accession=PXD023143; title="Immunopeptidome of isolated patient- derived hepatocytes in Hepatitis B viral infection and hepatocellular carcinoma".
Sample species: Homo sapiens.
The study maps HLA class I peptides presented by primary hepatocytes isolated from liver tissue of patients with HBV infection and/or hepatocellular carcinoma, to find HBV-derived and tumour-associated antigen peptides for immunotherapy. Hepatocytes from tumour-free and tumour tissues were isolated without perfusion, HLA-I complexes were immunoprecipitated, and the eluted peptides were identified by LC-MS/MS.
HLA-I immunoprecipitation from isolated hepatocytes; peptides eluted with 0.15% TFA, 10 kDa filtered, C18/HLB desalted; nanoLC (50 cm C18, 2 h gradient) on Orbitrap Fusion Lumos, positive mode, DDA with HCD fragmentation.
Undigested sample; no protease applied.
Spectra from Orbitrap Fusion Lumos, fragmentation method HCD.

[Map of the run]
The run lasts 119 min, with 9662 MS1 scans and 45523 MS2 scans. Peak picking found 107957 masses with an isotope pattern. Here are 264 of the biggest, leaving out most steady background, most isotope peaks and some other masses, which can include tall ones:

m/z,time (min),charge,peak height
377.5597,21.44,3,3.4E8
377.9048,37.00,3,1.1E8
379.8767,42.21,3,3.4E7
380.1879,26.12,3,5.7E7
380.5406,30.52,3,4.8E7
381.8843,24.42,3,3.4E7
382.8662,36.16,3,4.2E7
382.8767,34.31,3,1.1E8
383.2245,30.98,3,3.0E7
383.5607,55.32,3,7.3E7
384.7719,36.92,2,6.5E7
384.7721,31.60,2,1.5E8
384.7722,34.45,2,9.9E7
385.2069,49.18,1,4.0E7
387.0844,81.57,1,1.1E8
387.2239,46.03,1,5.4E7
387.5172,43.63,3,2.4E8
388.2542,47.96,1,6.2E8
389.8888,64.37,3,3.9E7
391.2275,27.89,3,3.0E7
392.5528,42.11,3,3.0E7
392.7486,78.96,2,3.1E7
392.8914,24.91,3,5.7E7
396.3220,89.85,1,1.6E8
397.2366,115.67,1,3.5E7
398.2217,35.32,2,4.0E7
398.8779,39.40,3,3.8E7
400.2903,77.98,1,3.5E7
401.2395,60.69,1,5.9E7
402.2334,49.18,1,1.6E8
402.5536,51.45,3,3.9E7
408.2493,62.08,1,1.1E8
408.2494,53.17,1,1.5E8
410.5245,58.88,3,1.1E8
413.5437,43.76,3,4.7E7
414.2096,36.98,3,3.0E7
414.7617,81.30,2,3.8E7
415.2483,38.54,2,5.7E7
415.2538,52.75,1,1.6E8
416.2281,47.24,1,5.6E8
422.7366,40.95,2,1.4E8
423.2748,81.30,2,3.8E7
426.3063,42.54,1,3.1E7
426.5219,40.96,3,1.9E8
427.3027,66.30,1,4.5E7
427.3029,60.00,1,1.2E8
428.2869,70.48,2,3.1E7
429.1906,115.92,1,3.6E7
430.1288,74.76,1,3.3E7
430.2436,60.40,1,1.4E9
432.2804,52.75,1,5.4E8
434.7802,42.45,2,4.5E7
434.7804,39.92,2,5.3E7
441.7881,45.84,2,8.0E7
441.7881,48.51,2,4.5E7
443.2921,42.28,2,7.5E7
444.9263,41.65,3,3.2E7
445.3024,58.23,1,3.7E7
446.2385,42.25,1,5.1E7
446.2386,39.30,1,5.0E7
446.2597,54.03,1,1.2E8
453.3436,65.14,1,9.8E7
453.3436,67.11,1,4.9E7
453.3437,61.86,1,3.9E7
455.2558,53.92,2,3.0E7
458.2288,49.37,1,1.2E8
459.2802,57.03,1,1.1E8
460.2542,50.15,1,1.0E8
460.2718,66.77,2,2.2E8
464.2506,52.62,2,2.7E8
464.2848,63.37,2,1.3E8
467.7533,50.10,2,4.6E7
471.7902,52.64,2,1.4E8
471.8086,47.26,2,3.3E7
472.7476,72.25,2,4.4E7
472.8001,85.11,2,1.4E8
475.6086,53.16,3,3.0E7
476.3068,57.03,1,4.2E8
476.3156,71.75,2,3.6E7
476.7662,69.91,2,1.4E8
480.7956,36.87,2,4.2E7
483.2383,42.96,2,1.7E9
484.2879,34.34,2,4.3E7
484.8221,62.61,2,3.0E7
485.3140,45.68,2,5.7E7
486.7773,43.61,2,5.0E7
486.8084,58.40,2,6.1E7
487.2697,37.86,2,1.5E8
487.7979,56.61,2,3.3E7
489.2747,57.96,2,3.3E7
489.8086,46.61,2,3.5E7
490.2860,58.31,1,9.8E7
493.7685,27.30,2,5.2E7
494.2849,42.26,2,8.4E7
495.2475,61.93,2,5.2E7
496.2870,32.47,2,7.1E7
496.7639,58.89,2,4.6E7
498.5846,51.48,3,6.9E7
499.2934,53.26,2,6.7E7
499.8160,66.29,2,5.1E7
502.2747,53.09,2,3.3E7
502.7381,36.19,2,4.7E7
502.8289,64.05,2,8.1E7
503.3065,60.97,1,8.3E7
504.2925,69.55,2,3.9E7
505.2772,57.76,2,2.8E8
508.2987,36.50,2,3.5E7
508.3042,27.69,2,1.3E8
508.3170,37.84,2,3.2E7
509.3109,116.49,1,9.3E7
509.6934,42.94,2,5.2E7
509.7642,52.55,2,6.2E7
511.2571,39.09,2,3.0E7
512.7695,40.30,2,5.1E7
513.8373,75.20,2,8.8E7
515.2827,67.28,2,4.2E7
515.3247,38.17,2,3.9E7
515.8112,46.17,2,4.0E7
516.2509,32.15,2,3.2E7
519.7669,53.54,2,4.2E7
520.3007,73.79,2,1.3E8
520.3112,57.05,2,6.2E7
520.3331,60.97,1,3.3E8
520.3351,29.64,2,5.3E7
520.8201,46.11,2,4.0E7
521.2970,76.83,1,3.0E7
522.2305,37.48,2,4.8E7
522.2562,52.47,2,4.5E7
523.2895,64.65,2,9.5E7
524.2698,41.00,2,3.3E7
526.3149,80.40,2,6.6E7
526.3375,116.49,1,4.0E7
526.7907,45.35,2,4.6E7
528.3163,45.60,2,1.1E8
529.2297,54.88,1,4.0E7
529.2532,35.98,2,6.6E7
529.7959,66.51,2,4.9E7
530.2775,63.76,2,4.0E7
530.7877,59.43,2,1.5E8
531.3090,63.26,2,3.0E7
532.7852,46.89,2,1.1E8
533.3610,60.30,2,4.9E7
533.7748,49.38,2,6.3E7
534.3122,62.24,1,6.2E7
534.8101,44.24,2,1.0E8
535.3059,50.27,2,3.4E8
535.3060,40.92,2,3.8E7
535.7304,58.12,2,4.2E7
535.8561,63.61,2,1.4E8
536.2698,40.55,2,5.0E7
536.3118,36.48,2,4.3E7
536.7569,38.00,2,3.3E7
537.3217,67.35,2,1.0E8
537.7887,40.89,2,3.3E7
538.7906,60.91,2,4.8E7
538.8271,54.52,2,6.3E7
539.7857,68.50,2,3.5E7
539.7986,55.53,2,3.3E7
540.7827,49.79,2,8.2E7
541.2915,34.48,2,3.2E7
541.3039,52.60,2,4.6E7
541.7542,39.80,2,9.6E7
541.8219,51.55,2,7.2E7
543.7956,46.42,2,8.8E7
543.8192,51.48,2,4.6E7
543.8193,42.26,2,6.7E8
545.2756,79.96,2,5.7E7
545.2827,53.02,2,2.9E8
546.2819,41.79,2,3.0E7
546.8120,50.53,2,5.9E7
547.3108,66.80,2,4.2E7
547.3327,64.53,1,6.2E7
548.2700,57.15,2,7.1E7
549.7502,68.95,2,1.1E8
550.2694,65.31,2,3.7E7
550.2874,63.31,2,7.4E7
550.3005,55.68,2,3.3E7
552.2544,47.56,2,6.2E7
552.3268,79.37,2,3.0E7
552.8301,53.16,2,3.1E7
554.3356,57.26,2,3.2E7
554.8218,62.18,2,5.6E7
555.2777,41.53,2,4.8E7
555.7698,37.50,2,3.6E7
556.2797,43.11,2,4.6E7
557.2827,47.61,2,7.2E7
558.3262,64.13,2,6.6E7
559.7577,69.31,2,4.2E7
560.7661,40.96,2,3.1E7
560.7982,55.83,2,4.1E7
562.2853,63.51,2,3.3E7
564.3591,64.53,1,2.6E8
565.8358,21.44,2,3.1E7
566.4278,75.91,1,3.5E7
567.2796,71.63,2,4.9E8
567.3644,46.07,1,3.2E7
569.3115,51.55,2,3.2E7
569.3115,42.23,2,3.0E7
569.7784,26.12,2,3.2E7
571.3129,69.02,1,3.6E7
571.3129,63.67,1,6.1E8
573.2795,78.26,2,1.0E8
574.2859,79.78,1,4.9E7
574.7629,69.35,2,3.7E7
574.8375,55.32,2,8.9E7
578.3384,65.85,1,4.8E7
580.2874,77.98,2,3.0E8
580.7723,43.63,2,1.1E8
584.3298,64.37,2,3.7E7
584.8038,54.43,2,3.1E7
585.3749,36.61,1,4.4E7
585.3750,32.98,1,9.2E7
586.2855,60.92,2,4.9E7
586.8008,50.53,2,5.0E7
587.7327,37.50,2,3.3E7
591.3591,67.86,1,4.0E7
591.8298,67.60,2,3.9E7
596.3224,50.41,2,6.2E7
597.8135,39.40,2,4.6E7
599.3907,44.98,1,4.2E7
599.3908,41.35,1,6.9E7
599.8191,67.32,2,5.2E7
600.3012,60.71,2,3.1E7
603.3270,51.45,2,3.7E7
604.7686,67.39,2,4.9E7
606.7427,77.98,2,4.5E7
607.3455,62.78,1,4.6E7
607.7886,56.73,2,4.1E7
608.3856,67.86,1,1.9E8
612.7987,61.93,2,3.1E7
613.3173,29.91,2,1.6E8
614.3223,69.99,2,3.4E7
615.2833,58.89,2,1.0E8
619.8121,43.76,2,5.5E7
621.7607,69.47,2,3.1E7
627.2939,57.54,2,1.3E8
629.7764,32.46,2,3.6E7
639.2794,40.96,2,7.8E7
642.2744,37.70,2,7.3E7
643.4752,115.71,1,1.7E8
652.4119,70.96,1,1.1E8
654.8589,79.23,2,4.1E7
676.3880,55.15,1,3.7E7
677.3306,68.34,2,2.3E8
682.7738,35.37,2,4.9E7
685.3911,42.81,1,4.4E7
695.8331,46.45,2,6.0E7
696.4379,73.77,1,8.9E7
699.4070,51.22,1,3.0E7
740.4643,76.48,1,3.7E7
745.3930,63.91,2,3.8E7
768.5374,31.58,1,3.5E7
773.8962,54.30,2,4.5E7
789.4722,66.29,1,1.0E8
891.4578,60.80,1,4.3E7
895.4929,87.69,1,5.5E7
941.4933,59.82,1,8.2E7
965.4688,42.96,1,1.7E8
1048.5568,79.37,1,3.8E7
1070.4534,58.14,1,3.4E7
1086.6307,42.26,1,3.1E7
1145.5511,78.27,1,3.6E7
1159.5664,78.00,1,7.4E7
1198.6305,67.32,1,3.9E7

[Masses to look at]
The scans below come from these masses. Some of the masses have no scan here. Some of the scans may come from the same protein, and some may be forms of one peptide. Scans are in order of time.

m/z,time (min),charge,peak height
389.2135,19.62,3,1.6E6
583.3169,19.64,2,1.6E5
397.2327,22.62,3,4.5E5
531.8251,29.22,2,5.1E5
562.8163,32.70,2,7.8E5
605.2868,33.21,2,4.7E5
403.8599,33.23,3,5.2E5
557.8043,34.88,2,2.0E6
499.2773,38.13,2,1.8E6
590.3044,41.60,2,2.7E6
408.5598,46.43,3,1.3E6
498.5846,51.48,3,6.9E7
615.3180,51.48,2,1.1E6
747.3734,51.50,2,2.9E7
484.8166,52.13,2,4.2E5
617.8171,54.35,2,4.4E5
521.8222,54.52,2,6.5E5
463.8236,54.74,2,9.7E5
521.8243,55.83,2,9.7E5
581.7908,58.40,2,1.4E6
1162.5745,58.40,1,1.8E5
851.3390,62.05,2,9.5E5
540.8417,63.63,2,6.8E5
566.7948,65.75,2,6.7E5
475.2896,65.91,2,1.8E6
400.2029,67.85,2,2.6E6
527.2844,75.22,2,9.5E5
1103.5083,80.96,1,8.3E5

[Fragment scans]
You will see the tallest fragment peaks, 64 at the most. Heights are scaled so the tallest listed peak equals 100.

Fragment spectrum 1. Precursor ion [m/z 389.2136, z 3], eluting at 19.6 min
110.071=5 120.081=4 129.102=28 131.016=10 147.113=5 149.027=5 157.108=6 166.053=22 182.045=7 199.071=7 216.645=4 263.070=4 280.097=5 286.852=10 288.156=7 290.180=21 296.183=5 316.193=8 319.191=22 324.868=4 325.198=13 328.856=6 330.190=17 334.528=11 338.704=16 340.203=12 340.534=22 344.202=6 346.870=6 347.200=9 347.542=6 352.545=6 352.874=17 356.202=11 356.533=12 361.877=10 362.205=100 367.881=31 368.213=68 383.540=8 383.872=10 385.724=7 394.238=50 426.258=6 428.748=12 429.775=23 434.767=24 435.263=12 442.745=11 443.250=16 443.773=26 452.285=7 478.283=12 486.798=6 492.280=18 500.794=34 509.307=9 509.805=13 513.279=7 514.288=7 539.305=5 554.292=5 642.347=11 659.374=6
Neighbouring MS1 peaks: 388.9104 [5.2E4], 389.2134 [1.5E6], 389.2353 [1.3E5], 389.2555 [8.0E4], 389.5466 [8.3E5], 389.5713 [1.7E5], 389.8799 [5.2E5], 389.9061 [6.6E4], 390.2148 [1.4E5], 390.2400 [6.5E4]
Ions assigned: F immonium (120.081), b2(2+) (157.108), y1 (166.053), y2-NH3 (263.070), y2 (280.097), b2-NH3 (296.183), b5(2+) (330.190), p-CH4SO(3+) (367.881), p-NH3(3+) (383.540), p-NH3(3+) M+1 (383.872), b6-NH3(2+) (385.724), b6(2+) (394.238), b7-H2O(2+) (434.767), b7-NH3(2+) (435.263), b3-NH3 (443.250), b7(2+) (443.773), b8-NH3(2+) (492.280), b8(2+) (500.794), b4-NH3 (514.288), b5-NH3 (642.347), b5 (659.374)
Top hit: RRFAQKVNM(ox) (99%)
Source protein: PR domain zinc finger protein 15 (PRDM15, P57071)

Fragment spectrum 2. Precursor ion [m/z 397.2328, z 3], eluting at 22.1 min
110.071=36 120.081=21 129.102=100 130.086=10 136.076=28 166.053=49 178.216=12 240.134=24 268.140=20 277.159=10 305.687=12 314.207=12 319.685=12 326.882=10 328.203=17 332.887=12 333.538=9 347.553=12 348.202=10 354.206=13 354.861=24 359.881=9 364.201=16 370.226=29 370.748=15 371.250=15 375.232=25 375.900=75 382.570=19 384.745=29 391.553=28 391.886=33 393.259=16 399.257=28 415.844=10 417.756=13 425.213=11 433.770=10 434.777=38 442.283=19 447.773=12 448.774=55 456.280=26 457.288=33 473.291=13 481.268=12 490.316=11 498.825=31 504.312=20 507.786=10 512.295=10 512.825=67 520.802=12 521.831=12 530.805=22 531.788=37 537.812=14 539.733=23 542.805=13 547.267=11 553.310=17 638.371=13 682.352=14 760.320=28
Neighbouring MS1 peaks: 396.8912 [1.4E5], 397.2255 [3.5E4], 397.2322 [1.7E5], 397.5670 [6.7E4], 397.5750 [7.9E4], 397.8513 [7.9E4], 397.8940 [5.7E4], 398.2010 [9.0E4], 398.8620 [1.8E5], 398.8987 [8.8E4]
Ions assigned: y1 (166.053), b5(2+) (328.203), p-CH4SO(3+) (375.900), b6(2+) (384.745), p-NH3(3+) (391.553), p-NH3(3+) M+1 (391.886), b7(2+) (448.774), int. QTLL (456.280), b8-NH3(2+) (504.312), b8(2+) (512.825), b5-NH3 (638.371)
Top hit: RRQTLLQKM(ox) (70%) or ARRGITLQKM(ox) (25%)
Another sequence also explains some of the peaks.
Source protein: Gem-associated protein 4 (GEMIN4, P57678), if the peptide is right

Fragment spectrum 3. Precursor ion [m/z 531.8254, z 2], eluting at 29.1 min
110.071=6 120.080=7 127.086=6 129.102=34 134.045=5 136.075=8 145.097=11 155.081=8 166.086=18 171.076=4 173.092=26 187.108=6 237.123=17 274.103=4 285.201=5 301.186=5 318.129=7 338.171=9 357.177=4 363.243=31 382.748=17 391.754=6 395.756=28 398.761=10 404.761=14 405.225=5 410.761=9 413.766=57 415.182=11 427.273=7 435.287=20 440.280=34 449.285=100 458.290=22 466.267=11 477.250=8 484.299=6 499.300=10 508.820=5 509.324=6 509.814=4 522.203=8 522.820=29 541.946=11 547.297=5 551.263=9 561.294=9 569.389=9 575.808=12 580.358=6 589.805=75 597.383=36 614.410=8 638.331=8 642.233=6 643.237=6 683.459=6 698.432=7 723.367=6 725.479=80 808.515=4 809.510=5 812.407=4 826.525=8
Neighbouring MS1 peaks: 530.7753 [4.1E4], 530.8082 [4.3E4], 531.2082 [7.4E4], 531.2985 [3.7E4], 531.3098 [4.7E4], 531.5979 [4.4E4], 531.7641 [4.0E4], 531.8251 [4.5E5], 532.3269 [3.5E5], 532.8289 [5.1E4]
Ions assigned: F immonium (120.080), int. TA-CO (145.097), int. TA-H2O (155.081), y1 (166.086), int. TA (173.092), y2 (237.123), b2 (285.201), int. KTA (301.186), y3 (338.171), b6(2+) (363.243), b7-H2O(2+) (404.761), b7(2+) (413.766), b8-H2O(2+) (440.280), b8(2+) (449.285), y4 (466.267), b4 (484.299), p-H2O(2+) (522.820), a5 (569.389), b5-NH3 (580.358), b5 (597.383), b6 (725.479), b7-H2O (808.515), b7 (826.525)
Top hit: KRQAIKTAF (99%)
Source protein: DNA excision repair protein ERCC-5 (ERCC5, P28715)

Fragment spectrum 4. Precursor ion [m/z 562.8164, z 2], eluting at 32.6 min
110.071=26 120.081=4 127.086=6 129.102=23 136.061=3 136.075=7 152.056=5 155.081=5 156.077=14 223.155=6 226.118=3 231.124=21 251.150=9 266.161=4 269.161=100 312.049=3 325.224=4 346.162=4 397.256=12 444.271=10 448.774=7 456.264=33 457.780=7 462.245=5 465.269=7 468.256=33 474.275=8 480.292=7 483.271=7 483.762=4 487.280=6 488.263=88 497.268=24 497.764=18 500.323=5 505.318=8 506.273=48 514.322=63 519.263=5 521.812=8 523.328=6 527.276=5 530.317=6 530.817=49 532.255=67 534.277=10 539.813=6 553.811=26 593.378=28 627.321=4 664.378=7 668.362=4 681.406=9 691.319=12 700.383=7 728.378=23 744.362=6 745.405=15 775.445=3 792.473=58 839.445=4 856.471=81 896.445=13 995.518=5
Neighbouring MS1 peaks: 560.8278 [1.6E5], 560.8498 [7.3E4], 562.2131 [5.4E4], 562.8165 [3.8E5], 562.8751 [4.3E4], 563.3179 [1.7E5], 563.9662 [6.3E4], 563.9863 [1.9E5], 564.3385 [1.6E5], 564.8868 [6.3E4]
Ions assigned: H immonium (110.071), y2-H2O (251.150), int. KH (266.161), y2 (269.161), int. PVK (325.224), y3 (397.256), b4-CH4SO (468.256), b8-H2O(2+) (488.263), b8(2+) (497.268), p-CH4SO(2+) (530.817), b4 (532.255), p-H2O(2+) (553.811), y5 (593.378), b6-CH4SO (664.378), a6 (700.383), b6 (728.378), b7-CH4SO (792.473), b7-NH3 (839.445), b7 (856.471)
Top hit: RLM(ox)DPVKHI (99%)
Source protein: DmX-like protein 2 (DMXL2, Q8TDJ6)

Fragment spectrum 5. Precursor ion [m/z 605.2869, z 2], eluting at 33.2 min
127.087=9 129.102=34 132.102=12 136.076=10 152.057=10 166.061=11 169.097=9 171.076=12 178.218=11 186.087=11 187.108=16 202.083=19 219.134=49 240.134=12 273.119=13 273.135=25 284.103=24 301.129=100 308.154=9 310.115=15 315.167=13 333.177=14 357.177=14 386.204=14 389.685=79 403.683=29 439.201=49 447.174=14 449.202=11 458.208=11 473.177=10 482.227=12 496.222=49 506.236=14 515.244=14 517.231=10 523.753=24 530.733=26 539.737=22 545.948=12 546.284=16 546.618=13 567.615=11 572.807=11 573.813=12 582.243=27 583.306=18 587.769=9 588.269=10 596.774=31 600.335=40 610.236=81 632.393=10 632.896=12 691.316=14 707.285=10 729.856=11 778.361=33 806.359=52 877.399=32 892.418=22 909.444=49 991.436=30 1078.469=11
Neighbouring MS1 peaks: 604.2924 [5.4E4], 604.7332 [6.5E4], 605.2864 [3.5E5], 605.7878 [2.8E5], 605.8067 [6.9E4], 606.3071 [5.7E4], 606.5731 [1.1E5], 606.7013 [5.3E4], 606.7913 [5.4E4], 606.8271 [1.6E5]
Ions assigned: y1 (132.102), Y immonium (136.076), int. AN (186.087), int. NS (202.083), y2 (219.134), int. ANS (273.119), a2 (273.135), b2 (301.129), int. HGD (310.115), y3-H2O (315.167), y3 (333.177), y4-H2O (386.204), b7(2+) (403.683), b8(2+) (439.201), int. HGDH (447.174), b4 (473.177), b9(2+) (496.222), y10-NH3(2+) (515.244), y10(2+) (523.753), b10-H2O(2+) (530.733), b10(2+) (539.737), a5 (582.243), y6-NH3 (583.306), p-NH3(2+) (596.774), y6 (600.335), b5 (610.236), b6 (707.285), a7 (778.361), b7 (806.359), b8 (877.399), y9-NH3 (892.418), y9 (909.444), b9 (991.436), b10 (1078.469)
Top hit: YHGDHPVANSL (99%)
Source protein: Complement C4-A (C4A, P0C0L4) (or a close relative)

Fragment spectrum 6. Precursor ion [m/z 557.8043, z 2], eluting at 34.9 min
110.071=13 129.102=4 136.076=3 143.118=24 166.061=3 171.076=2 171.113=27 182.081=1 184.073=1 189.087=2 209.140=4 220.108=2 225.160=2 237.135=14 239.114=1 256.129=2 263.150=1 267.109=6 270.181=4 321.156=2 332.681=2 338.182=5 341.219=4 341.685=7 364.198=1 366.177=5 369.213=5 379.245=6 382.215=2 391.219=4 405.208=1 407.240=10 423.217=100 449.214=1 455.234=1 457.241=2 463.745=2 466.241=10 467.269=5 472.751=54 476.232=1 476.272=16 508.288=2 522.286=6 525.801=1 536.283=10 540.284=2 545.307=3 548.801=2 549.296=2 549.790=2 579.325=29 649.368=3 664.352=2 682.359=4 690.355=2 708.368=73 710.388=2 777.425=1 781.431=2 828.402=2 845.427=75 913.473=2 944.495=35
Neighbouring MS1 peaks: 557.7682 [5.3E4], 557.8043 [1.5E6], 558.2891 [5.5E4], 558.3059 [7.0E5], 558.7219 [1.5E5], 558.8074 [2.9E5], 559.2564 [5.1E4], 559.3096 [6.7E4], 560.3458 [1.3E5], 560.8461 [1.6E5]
Ions assigned: H immonium (110.071), Y immonium (136.076), a2 (143.118), b2 (171.113), y1 (182.081), int. VH-CO (209.140), int. VH (237.135), int. HE-CO (239.114), int. HE (267.109), b3 (270.181), y2-NH3 (321.156), y2 (338.182), int. VHE (366.177), a4 (379.245), b4 (407.240), y6(2+) (423.217), y3-NH3 (449.214), y7-H2O(2+) (463.745), y3 (466.241), b8(2+) (467.269), y7(2+) (472.751), a5 (508.288), y8(2+) (522.286), b5 (536.283), p-H2O(2+) (548.801), p-NH3(2+) (549.296), y4 (579.325), b6 (649.368), y5-H2O (690.355), y5 (708.368), b7 (777.425), y6-NH3 (828.402), y6 (845.427), y7 (944.495)
Top hit: AVVHEIQRY (99%)
Source protein: Cytochrome P450 2C8 (CYP2C8, P10632) (or a close relative)

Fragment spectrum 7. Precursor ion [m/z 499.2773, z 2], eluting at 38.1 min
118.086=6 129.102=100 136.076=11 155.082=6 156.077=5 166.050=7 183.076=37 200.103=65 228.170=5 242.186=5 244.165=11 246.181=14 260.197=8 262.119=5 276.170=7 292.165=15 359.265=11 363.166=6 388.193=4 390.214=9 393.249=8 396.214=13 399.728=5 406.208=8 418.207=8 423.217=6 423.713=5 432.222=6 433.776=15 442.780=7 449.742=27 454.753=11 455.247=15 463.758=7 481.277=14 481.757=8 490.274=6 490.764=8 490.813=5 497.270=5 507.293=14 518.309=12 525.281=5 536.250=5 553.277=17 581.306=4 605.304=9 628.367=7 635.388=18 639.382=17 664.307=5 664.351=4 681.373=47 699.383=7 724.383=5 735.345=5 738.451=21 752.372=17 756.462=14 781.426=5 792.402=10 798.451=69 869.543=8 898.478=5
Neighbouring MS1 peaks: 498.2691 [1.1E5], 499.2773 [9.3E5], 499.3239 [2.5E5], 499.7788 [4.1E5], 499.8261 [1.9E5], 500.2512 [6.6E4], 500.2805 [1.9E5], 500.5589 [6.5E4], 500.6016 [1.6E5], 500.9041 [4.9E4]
Ions assigned: y1 (118.086), Y immonium (136.076), b2-NH3 (183.076), b2 (200.103), y2-H2O (228.170), y2 (246.181), b3 (363.166), int. KNF (390.214), y3 (393.249), y6(2+) (399.728), int. YKN (406.208), b7-NH3(2+) (432.222), y7-NH3(2+) (455.247), y7(2+) (463.758), p-H2O(2+) (490.274), p-NH3(2+) (490.764), y4 (507.293), int. KNFK (518.309), int. YKNF (553.277), b5 (605.304), y5 (635.388), a6 (724.383), b6-NH3 (735.345), b6 (752.372), y6-NH3 (781.426), y6 (798.451)
Top hit: AQYKNFKV (99%)
Source protein: Fibrinogen-like protein 1 (FGL1, Q08830)
Probably mixed in: KLKGPDVKL, 2+, precursor 499.32. Ions: b2 (242.186), y2 (260.197), y3 (359.265), y6 (628.367), b6 (639.382), b7 (738.451), y7 (756.462), y8 (869.543)

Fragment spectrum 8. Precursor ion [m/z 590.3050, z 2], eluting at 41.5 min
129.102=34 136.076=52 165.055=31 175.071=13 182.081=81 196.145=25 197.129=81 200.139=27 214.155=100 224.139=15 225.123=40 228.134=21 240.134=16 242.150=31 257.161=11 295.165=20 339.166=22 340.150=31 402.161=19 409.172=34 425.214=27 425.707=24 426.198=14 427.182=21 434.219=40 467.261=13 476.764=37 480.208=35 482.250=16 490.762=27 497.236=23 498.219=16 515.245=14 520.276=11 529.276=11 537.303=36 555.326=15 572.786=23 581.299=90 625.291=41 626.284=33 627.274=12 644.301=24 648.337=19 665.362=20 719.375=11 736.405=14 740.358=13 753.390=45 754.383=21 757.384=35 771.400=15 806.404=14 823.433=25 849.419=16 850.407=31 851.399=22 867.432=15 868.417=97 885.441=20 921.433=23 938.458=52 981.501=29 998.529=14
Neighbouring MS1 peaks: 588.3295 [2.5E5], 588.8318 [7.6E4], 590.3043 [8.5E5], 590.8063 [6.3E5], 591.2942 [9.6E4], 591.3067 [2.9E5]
Ions assigned: Y immonium (136.076), y1 (182.081), int. NL-CO (200.139), a2 (214.155), b2-H2O (224.139), b2-NH3 (225.123), int. NL (228.134), b2 (242.150), int. QK (257.161), y2 (295.165), b3-H2O (339.166), b3-NH3 (340.150), int. DSAQ (402.161), b4-H2O (426.198), b4-NH3 (427.182), b8-H2O(2+) (434.219), b9-H2O(2+) (490.762), b5-H2O (497.236), b5-NH3 (498.219), b5 (515.245), y4-NH3 (520.276), y4 (537.303), p-H2O(2+) (581.299), b6-H2O (625.291), b6-NH3 (626.284), y5-NH3 (648.337), y5 (665.362), y6-NH3 (719.375), y6 (736.405), b7-H2O (753.390), b7 (771.400), y7-NH3 (806.404), y7 (823.433), b8-H2O (867.432), b8-NH3 (868.417), b8 (885.441), y8-NH3 (921.433), y8 (938.458), b9-NH3 (981.501), b9 (998.529)
Top hit: QLDSAQKNLY (99%)
Source protein: Zinc finger protein 674 (ZNF674, Q2M3X9) (or a close relative)

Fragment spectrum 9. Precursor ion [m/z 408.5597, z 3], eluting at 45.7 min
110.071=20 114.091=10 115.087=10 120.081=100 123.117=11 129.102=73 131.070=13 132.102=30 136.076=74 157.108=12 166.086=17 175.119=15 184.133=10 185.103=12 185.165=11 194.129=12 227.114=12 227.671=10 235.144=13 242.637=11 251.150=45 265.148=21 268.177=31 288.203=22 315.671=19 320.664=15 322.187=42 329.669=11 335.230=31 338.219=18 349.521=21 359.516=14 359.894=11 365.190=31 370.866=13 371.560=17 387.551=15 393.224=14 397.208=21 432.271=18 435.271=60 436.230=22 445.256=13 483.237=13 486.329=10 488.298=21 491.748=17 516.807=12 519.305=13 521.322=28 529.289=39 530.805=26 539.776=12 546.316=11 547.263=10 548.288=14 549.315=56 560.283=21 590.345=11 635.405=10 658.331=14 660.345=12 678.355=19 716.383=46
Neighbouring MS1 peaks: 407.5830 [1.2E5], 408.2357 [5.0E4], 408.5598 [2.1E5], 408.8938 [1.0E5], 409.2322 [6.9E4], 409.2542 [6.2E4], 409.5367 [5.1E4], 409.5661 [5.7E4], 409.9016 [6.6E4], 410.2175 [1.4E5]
Ions assigned: y1-H2O (114.091), F immonium (120.081), y1 (132.102), b4-NH3(2+) (265.148), b2-NH3 (268.177), y2 (288.203), b5-NH3(2+) (329.669), b3 (432.271), y3 (435.271), b4-NH3 (529.289), y8-NH3(2+) (539.776), b4 (546.316), int. RFNE (547.263), y8(2+) (548.288), y4 (549.315), b5-NH3 (658.331), y5-H2O (660.345), y5 (678.355)
Top hit: KRFNENFRI (99%)
Source protein: Cytochrome P450 2C8 (CYP2C8, P10632)

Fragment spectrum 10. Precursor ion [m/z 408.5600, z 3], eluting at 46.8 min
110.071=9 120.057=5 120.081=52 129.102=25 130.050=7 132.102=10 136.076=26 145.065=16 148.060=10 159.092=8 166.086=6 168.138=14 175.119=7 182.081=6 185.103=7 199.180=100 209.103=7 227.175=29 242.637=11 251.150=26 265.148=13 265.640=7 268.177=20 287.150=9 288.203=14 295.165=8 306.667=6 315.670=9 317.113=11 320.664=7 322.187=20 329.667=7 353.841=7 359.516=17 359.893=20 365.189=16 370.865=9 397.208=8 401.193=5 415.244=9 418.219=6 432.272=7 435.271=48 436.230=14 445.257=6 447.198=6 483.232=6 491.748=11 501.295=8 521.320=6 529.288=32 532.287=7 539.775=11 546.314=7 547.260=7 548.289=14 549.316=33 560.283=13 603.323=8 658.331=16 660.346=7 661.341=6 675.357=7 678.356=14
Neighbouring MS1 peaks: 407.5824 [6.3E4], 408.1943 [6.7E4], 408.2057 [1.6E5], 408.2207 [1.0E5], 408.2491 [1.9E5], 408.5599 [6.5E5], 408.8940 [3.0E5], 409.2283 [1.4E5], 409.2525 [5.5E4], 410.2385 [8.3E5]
The same precursor as scan 9. Recurring here: that scan's b3, b4, y1, y2, y3, y4, y5 and y8(2+).
Ions assigned: F immonium (120.081), y1 (132.102), b4-NH3(2+) (265.148), b2-NH3 (268.177), y2 (288.203), b5-NH3(2+) (329.667), b3-NH3 (415.244), int. RFN (418.219), b3 (432.272), y3 (435.271), b4-NH3 (529.288), y4-NH3 (532.287), y8-NH3(2+) (539.775), b4 (546.314), int. RFNE (547.260), y8(2+) (548.289), y4 (549.316), b5-NH3 (658.331), y5-H2O (660.346), b5 (675.357), y5 (678.356)
Top hit: KRFNENFRI (99%)
Source protein: Cytochrome P450 2C8 (CYP2C8, P10632)

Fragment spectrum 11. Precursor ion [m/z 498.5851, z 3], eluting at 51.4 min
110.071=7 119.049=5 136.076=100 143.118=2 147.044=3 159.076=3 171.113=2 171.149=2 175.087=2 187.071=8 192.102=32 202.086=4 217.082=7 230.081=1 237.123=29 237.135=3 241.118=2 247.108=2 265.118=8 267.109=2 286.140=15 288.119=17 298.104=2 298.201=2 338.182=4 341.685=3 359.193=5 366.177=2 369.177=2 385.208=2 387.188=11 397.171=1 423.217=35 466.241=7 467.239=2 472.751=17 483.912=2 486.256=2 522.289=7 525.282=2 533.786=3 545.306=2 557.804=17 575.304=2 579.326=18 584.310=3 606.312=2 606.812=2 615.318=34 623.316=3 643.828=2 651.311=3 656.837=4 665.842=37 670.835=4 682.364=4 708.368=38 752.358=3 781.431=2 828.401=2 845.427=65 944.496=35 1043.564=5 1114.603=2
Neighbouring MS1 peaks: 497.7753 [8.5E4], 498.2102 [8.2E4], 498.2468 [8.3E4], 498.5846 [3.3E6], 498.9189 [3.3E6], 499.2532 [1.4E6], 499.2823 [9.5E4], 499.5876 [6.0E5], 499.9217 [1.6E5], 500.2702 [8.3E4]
Against scan 6, this peptide measures about 379.14 Da heavier. Recurring here: scan 6's y3, y4, y5, y6, y6(2+), y7, y7(2+) and y8(2+). Moved by the same mass, divided by the ion's charge: that scan's b8(2+) to 656.837 (b11(2+) here).
Ions assigned: H immonium (110.071), Y immonium (136.076), int. AV-CO (143.118), int. DA-CO (159.076), int. AV (171.113), int. DA (187.071), int. TD (217.082), a2 (237.123), int. VH (237.135), b2-H2O (247.108), b2 (265.118), int. HE (267.109), int. DAV (286.140), int. TDA (288.119), y2 (338.182), int. VHE (366.177), int. DAVV (385.208), int. TDAV (387.188), y6(2+) (423.217), y3 (466.241), y7(2+) (472.751), y8(2+) (522.289), y9(2+) (557.804), y4 (579.326), y10-H2O(2+) (606.312), y10-H2O(2+) M+1 (606.812), y10(2+) (615.318), b11(2+) (656.837), y11(2+) (665.842), y5 (708.368), y6-NH3 (828.401), y6 (845.427), y7 (944.496), y8 (1043.564), y9 (1114.603)
Top hit: YTDAVVHEIQRY (99%)
Source protein: Cytochrome P450 2C8 (CYP2C8, P10632) (or a close relative)

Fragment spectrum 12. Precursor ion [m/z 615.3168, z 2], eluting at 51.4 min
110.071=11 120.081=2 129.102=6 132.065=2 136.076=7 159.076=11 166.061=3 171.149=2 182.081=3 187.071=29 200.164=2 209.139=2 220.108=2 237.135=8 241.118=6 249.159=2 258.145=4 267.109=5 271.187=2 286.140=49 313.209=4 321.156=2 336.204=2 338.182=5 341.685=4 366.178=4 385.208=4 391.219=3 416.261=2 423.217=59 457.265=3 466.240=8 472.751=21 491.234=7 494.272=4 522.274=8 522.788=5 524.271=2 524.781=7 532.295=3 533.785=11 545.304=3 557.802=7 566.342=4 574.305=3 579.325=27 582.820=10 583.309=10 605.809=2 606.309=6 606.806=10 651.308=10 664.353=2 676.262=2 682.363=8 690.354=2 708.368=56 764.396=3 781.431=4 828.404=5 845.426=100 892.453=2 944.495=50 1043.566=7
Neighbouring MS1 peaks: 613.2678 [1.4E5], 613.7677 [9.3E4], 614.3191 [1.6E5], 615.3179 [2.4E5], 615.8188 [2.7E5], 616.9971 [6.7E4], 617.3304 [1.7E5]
Against scan 6, the neutral mass is about 115.02 Da heavier. The peaks in common include that scan's y2, y3, y4, y5, y6, y6(2+), y7 and y7(2+). Shifted by that mass: that scan's b2 to 286.140 (b3 here), b3 to 385.208 (b4 here), b5 to 651.308 (b6 here), b6 to 764.396 (b7 here), b7 to 892.453 (b8 here).
Ions assigned: H immonium (110.071), Y immonium (136.076), a2 (159.076), y1 (182.081), b2 (187.071), int. VH-CO (209.139), int. VH (237.135), a3 (258.145), int. HE (267.109), b3 (286.140), y2-NH3 (321.156), int. VVH (336.204), y2 (338.182), int. VHE (366.178), b4 (385.208), y6(2+) (423.217), y3 (466.240), y7(2+) (472.751), b9(2+) (524.781), y9(2+) (557.802), y4 (579.325), p-H2O(2+) (606.309), p-NH3(2+) (606.806), b6 (651.308), y5-H2O (690.354), y5 (708.368), b7 (764.396), y6-NH3 (828.404), y6 (845.426), b8 (892.453), y7 (944.495), y8 (1043.566)
Top hit: DAVVHEIQRY (99%)
Source protein: Cytochrome P450 2C8 (CYP2C8, P10632) (or a close relative)

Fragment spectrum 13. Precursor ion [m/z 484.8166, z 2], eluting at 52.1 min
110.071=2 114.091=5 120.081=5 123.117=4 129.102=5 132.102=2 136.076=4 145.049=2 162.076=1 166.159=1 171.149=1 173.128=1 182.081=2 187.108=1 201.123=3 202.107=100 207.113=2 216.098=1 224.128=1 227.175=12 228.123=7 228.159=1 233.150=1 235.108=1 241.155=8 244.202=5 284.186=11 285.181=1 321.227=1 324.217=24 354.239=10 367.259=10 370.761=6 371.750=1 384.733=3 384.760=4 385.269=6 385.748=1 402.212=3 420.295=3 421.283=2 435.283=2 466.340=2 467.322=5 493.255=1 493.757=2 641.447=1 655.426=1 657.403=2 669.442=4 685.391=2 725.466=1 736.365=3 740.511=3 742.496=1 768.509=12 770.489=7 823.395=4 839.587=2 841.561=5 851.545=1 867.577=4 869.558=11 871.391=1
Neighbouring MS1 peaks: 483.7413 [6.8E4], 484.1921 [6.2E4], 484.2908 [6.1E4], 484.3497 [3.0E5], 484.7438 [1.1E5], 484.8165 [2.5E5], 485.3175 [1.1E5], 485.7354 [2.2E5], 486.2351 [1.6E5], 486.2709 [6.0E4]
Ions assigned: a2 (173.128), b2 (201.123), y7(2+) (384.760), y8(2+) (435.283), b6 (655.426), y7 (768.509), b8 (851.545), y8 (869.558)
Top hit: VTLRGKPVV (50%)
Source protein: Alpha-tectorin (TECTA, O75443), if the peptide is right

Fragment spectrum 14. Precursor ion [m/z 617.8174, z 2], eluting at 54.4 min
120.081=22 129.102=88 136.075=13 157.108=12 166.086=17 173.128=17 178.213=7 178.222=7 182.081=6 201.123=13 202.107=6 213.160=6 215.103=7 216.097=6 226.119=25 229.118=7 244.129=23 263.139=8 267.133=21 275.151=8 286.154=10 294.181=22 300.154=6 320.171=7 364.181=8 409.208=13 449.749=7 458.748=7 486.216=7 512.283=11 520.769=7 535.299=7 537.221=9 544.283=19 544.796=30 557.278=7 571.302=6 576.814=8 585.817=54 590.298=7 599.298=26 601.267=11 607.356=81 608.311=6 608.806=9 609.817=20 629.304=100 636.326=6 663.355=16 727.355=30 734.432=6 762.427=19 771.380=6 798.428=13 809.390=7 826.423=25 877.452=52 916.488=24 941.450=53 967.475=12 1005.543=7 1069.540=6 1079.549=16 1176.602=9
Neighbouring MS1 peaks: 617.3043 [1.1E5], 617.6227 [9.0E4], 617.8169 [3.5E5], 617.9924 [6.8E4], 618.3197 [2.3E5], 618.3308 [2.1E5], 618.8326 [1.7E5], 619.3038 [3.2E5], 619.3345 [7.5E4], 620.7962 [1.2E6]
Ions assigned: F immonium (120.081), y1 (166.086), y2 (294.181), b5(2+) (300.154), b6(2+) (364.181), y3 (409.208), b4 (486.216), b5-CH4SO (535.299), a5 (571.302), p-CH4SO(2+) (585.817), b5 (599.298), p-H2O(2+) (608.806), b6-CH4SO (663.355), b6 (727.355), b7-CH4SO (762.427), a7 (798.428), b7-NH3 (809.390), b7 (826.423), b8-CH4SO (877.452), b8 (941.450), b9-CH4SO (1005.543), b9 (1069.540)
Top hit: (pyro)-QRM(ox)AIQVDKF (99%)
Source protein: Trafficking protein particle complex subunit 9 (TRAPPC9, Q96Q05)
Probably mixed in: RYPPDIRATF, 2+, precursor 618.33. Ions: y2 (267.133), b2 (320.171), y5 (607.356), b5 (629.304), y8 (916.488), y9 (1079.549)

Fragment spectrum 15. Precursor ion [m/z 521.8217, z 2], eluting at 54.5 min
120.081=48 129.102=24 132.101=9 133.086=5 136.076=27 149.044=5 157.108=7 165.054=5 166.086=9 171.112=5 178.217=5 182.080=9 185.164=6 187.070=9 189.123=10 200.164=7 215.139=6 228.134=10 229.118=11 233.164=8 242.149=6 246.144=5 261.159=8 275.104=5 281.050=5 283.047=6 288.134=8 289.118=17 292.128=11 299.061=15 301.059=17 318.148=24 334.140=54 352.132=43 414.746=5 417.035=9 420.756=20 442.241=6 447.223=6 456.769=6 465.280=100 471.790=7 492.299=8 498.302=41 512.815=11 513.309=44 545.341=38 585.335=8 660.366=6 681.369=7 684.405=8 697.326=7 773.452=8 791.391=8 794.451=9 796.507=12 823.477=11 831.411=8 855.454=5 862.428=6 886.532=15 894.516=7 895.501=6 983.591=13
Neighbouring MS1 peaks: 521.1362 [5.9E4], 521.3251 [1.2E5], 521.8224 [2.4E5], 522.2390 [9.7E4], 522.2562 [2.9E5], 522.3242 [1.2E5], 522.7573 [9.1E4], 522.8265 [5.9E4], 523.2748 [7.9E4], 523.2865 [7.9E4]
Ions assigned: y1 (132.101), b7(2+) (420.756), b4 (498.302), p-H2O(2+) (512.815), p-NH3(2+) (513.309), y5 (545.341), b5 (585.335), y6 (660.366), b6 (684.405), y7 (773.452), b7-NH3 (823.477), y8 (886.532), b8-NH3 (894.516)
Top hit: RLLDSVRAI (99%)
Source protein: Gem-associated protein 4 (GEMIN4, P57678)

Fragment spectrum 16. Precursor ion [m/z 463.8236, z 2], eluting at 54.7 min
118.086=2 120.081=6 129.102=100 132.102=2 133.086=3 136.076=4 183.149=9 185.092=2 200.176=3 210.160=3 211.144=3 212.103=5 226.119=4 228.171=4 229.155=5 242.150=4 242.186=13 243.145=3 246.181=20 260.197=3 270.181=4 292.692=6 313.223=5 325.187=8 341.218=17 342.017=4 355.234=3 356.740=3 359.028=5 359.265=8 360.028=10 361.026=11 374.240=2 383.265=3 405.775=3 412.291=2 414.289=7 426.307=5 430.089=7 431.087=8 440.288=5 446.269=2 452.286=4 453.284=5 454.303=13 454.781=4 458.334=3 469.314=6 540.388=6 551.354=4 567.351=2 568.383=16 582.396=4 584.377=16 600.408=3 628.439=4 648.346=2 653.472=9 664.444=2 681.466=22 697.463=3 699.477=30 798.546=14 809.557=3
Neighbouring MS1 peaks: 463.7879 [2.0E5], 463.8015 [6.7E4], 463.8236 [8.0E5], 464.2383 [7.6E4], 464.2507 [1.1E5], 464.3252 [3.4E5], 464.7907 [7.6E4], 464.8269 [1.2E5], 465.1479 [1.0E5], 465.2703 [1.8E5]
Ions assigned: y1 (118.086), a2 (200.176), b2-H2O (210.160), b2-NH3 (211.144), b2 (228.171), y2-NH3 (229.155), int. AGL (242.150), y2 (246.181), int. GLV (270.181), int. VAGL (341.218), y3 (359.265), int. GLVL (383.265), b5-NH3 (452.286), y4 (458.334), b5 (469.314), a6 (540.388), b6-NH3 (551.354), b6 (568.383), y6 (628.439), a7 (653.472), b7-NH3 (664.444), b7 (681.466), y7 (699.477), y8 (798.546), b8 (809.557)
Top hit: KVAGLVLKV (99%)
Source protein: LisH domain-containing protein ARMC9 (ARMC9, Q7Z3E5)

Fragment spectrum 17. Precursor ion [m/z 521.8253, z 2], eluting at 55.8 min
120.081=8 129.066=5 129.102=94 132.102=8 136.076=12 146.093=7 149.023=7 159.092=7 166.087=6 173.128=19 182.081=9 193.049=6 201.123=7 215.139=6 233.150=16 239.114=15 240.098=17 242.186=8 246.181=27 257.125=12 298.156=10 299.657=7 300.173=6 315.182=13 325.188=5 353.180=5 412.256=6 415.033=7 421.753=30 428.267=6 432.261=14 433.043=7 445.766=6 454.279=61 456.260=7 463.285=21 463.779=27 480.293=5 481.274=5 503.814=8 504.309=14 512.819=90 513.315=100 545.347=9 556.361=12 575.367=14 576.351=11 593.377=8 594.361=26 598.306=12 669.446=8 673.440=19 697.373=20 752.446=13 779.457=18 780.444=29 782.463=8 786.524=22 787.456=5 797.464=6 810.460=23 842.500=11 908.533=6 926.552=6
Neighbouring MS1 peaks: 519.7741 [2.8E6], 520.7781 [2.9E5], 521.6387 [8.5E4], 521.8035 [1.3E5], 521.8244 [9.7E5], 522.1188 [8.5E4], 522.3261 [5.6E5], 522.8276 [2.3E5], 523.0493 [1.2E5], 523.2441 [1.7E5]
Ions assigned: W immonium (159.092), b2-H2O (239.114), b2-NH3 (240.098), int. IK (242.186), y2 (246.181), b2 (257.125), int. LW (300.173), int. WK (315.182), b3-NH3 (353.180), int. KLW (428.267), y3 (432.261), b7-H2O(2+) (454.279), b7(2+) (463.285), b4-H2O (480.293), b4-NH3 (481.274), p-H2O(2+) (512.819), p-NH3(2+) (513.315), y4 (545.347), int. KLWK (556.361), b5-H2O (593.377), b5-NH3 (594.361), y5 (673.440), b6-H2O (779.457), b6-NH3 (780.444), y6 (786.524), b6 (797.464), b7-NH3 (908.533)
Top hit: QQIKLWKV (99%)
Source protein: Histone RNA hairpin-binding protein (SLBP, Q14493)

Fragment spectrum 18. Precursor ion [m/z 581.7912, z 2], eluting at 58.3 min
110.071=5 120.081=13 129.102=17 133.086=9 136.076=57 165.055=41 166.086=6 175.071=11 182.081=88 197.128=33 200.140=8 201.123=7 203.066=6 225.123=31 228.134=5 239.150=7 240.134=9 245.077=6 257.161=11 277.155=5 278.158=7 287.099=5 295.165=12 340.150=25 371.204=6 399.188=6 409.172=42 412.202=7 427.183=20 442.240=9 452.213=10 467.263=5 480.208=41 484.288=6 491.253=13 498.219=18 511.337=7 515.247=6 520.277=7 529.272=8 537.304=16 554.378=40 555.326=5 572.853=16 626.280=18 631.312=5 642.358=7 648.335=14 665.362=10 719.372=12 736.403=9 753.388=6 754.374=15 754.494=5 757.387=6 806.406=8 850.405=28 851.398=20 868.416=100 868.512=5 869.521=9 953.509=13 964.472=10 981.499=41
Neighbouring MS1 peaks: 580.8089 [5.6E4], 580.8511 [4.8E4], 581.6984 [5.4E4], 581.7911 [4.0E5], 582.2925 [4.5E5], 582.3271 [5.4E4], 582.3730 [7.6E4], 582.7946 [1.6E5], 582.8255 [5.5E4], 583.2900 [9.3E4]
Relative to scan 8, the neutral mass is about 17.03 Da lighter. Recurring here: that scan's y1, y2, y4, y5 and y6. Shifted by that mass: that scan's b2 to 225.123, b5 to 498.219, b7 to 754.374, b8 to 868.416, b9 to 981.499.
Ions assigned: Y immonium (136.076), int. DS-CO (175.071), y1 (182.081), a2 (197.128), int. NL-CO (200.140), int. DS (203.066), b2 (225.123), int. NL (228.134), int. QK (257.161), y2-H2O (277.155), y2 (295.165), b3 (340.150), int. QKN (371.204), a4 (399.188), b4-H2O (409.172), b4 (427.183), int. AQKN (442.240), b5-H2O (480.208), int. QKNL (484.288), b9(2+) (491.253), b5 (498.219), y4-NH3 (520.277), y4 (537.304), b6 (626.280), y5-NH3 (648.335), y5 (665.362), y6-NH3 (719.372), y6 (736.403), b7 (754.374), y7-NH3 (806.406), b8-H2O (850.405), b8 (868.416), a9 (953.509), b9-NH3 (964.472), b9 (981.499)
Top hit: (pyro)-QLDSAQKNLY (99%)
Source protein: Zinc finger protein 674 (ZNF674, Q2M3X9) (or a close relative)

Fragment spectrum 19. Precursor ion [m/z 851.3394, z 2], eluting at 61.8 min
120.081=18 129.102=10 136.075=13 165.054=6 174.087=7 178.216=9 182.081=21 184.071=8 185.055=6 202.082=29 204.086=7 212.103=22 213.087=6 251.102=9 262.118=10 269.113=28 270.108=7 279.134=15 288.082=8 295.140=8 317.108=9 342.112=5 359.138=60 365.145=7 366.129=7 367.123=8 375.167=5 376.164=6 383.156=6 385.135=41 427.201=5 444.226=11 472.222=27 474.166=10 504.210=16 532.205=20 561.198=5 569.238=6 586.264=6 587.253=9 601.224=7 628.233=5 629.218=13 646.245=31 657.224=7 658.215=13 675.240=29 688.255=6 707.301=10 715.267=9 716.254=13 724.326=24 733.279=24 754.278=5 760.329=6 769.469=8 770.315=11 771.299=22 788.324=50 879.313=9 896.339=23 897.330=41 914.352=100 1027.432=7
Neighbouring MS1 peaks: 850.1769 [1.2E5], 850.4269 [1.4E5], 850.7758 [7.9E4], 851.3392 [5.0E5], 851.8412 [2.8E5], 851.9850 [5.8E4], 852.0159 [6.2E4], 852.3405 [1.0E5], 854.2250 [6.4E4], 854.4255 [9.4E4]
Ions assigned: F immonium (120.081), Y immonium (136.075), a2 (174.087), y1 (182.081), b2-H2O (184.071), b2-NH3 (185.055), b2 (202.082), int. PN (212.103), int. DP (213.087), y2-H2O (251.102), int. FN (262.118), y2 (269.113), int. PDG (270.108), int. DGD (288.082), b3 (317.108), int. PNM(ox) (359.138), y3-H2O (365.145), y3-NH3 (366.129), int. NM(ox)I (375.167), y3 (383.156), int. PDGD (385.135), int. PNM(ox)I (472.222), int. DPNM(ox) (474.166), int. PDGDF (532.205), int. PDGDFN (646.245), b6-H2O (657.224), b6-NH3 (658.215), b6 (675.240), b7-CH4SO (724.326), a7 (760.329), b7-H2O (770.315), b7-NH3 (771.299), b7 (788.324), y8-H2O (896.339), y8-NH3 (897.330), y8 (914.352), y9 (1027.432)
Top hit: NSDPNM(ox)IPDGDFNSY (99%)
Source protein: Complement C4-A (C4A, P0C0L4) (or a close relative)

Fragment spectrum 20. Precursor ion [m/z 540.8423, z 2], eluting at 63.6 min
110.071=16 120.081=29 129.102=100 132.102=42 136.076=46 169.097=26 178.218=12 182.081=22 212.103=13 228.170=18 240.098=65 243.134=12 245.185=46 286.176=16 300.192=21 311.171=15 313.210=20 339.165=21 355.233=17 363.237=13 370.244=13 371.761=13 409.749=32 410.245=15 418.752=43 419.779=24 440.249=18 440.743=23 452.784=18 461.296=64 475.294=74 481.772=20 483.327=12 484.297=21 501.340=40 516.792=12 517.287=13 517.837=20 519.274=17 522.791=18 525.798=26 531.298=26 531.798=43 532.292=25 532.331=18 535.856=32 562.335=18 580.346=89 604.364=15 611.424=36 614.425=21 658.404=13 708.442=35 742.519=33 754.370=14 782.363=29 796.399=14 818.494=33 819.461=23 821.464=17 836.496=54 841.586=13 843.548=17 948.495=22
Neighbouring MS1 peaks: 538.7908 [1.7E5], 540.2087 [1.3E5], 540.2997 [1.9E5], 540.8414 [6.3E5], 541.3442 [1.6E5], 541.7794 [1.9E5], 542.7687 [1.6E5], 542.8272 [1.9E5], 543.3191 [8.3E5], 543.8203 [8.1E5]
Ions assigned: y1 (132.102), a2 (212.103), int. VK (228.170), b2 (240.098), y2 (245.185), a3 (311.171), b3 (339.165), y3-H2O (355.233), int. IKQ (370.244), y6(2+) (371.761), b7-H2O(2+) (409.749), b7-NH3(2+) (410.245), b7(2+) (418.752), b8(2+) (475.294), y4-H2O (483.327), y4 (501.340), p-NH3(2+) (532.331), b5-H2O (562.335), b5 (580.346), y5 (614.425), b6 (708.442), y6 (742.519), b7-H2O (818.494), b7 (836.496), y7 (841.586)
Top hit: (pyro)-QQVKIKQLL (99%)
Source protein: Fibrinogen-like protein 1 (FGL1, Q08830)

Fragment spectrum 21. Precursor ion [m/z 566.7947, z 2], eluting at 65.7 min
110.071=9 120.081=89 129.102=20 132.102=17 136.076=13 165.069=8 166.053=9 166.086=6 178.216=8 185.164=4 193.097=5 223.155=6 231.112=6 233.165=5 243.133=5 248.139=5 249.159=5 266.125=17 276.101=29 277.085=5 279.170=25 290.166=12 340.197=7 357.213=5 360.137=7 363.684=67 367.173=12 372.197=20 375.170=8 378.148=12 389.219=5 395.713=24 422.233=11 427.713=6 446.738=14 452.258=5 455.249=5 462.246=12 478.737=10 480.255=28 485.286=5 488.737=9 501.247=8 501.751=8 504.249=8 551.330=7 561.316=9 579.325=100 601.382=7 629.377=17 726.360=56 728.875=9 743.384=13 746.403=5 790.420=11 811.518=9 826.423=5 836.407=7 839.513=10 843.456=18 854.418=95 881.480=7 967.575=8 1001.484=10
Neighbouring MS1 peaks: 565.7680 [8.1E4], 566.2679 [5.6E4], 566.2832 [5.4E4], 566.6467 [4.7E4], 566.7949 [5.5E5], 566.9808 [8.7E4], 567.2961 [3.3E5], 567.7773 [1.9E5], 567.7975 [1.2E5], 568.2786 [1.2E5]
Ions assigned: H immonium (110.071), F immonium (120.081), y1 (132.102), b2 (266.125), int. M(ox)Q (276.101), y2 (279.170), b5(2+) (290.166), b6(2+) (363.684), b3 (367.173), int. VM(ox)Q (375.170), y3-H2O (389.219), b7(2+) (427.713), a4 (452.258), b4-H2O (462.246), b4 (480.255), b8(2+) (501.247), b8(2+) M+1 (501.751), a5 (551.330), b5-H2O (561.316), b5 (579.325), b6 (726.360), b7-CH4SO (790.420), a7 (826.423), b7-H2O (836.407), b7 (854.418), b8 (1001.484)
Top hit: HQTIVM(ox)QFI (99%)
Source protein: Hsp90 co-chaperone Cdc37 (CDC37, Q16543)

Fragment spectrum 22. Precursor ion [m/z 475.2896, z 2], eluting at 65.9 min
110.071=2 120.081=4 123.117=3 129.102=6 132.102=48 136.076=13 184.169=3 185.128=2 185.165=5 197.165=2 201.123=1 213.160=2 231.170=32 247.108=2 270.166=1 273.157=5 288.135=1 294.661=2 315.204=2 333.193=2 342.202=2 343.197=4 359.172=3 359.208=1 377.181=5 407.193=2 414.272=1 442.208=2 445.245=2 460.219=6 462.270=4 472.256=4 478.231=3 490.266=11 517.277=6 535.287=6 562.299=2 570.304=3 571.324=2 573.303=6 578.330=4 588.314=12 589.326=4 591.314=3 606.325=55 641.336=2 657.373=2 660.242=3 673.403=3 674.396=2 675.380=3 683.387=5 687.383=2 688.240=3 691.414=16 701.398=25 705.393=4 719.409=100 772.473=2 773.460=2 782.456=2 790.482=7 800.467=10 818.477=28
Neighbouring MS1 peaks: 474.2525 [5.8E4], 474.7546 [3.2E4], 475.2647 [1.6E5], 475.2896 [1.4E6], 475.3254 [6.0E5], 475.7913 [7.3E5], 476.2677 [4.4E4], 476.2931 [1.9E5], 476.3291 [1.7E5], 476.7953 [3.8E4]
Ions assigned: F immonium (120.081), y1 (132.102), int. AI (185.128), y2-H2O (213.160), y2 (231.170), b6-H2O(2+) (294.661), int. GTAI (343.197), b3-H2O (359.208), int. FGTA (377.181), int. TFGT (407.193), b5-H2O (517.277), b5 (535.287), a6 (578.330), b6-H2O (588.314), b6 (606.325), a7 (691.414), b7-H2O (701.398), b7 (719.409), a8 (790.482), b8-H2O (800.467), b8 (818.477)
Top hit: KTFGTAIVI (99%)
Source protein: Cullin-4A (CUL4A, Q13619)

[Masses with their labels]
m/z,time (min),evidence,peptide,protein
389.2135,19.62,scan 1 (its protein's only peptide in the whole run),RRFAQKVNM(ox),PRDM15 (rests on one peptide)
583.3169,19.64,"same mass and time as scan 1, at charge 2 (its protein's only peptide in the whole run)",RRFAQKVNM(ox),PRDM15 (rests on one peptide)
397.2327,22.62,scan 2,RRQTLLQKM(ox) (uncertain),"GEMIN4, if the peptide is right"
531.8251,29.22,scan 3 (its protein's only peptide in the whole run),KRQAIKTAF,ERCC5 (rests on one peptide)
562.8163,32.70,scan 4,RLM(ox)DPVKHI,DMXL2
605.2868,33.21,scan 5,YHGDHPVANSL,C4A (or a close relative)
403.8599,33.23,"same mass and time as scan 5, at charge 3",YHGDHPVANSL,C4A (or a close relative)
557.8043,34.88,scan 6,AVVHEIQRY,CYP2C8 (or a close relative)
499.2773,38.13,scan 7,AQYKNFKV,FGL1
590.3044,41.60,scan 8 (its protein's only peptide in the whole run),QLDSAQKNLY,ZNF674 (or a close relative) (rests on one peptide)
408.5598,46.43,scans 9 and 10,KRFNENFRI,CYP2C8
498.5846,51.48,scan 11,YTDAVVHEIQRY,CYP2C8 (or a close relative)
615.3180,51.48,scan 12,DAVVHEIQRY,CYP2C8 (or a close relative)
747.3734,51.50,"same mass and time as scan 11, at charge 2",YTDAVVHEIQRY,CYP2C8 (or a close relative)
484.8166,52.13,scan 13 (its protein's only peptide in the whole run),VTLRGKPVV (uncertain),"TECTA, if the peptide is right (rests on one peptide)"
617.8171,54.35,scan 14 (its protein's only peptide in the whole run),(pyro)-QRM(ox)AIQVDKF,TRAPPC9 (rests on one peptide)
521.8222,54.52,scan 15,RLLDSVRAI,GEMIN4
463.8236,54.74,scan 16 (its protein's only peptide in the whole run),KVAGLVLKV,ARMC9 (rests on one peptide)
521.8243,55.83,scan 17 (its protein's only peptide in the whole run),QQIKLWKV,SLBP (rests on one peptide)
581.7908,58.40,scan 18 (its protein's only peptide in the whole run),(pyro)-QLDSAQKNLY,ZNF674 (or a close relative) (rests on one peptide)
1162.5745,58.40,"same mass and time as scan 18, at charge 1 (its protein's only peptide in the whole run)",(pyro)-QLDSAQKNLY,ZNF674 (or a close relative) (rests on one peptide)
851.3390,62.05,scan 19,NSDPNM(ox)IPDGDFNSY,C4A (or a close relative)
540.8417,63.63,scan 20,(pyro)-QQVKIKQLL,FGL1
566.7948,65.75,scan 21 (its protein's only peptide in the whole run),HQTIVM(ox)QFI,CDC37 (rests on one peptide)
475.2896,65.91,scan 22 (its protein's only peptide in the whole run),KTFGTAIVI,CUL4A (rests on one peptide)
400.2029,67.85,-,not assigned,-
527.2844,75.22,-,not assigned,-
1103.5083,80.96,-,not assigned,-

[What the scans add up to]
- Scans 5 and 19: 2 peptides of Complement C4-A (C4A, P0C0L4). These scans cover residues 548-558 and 963-977 of its 1744 residues. Each could also come from a close relative.
- Scans 6, 9, 10, 11 and 12: 4 peptides of Cytochrome P450 2C8 (CYP2C8, P10632). These scans cover residues 199-207 and 347-358 of its 490 residues. 3 of the peptides could also come from a close relative.
- Scans 7 and 20: 2 peptides of Fibrinogen-like protein 1 (FGL1, Q08830). These scans cover residues 47-55 and 186-193 of its 312 residues.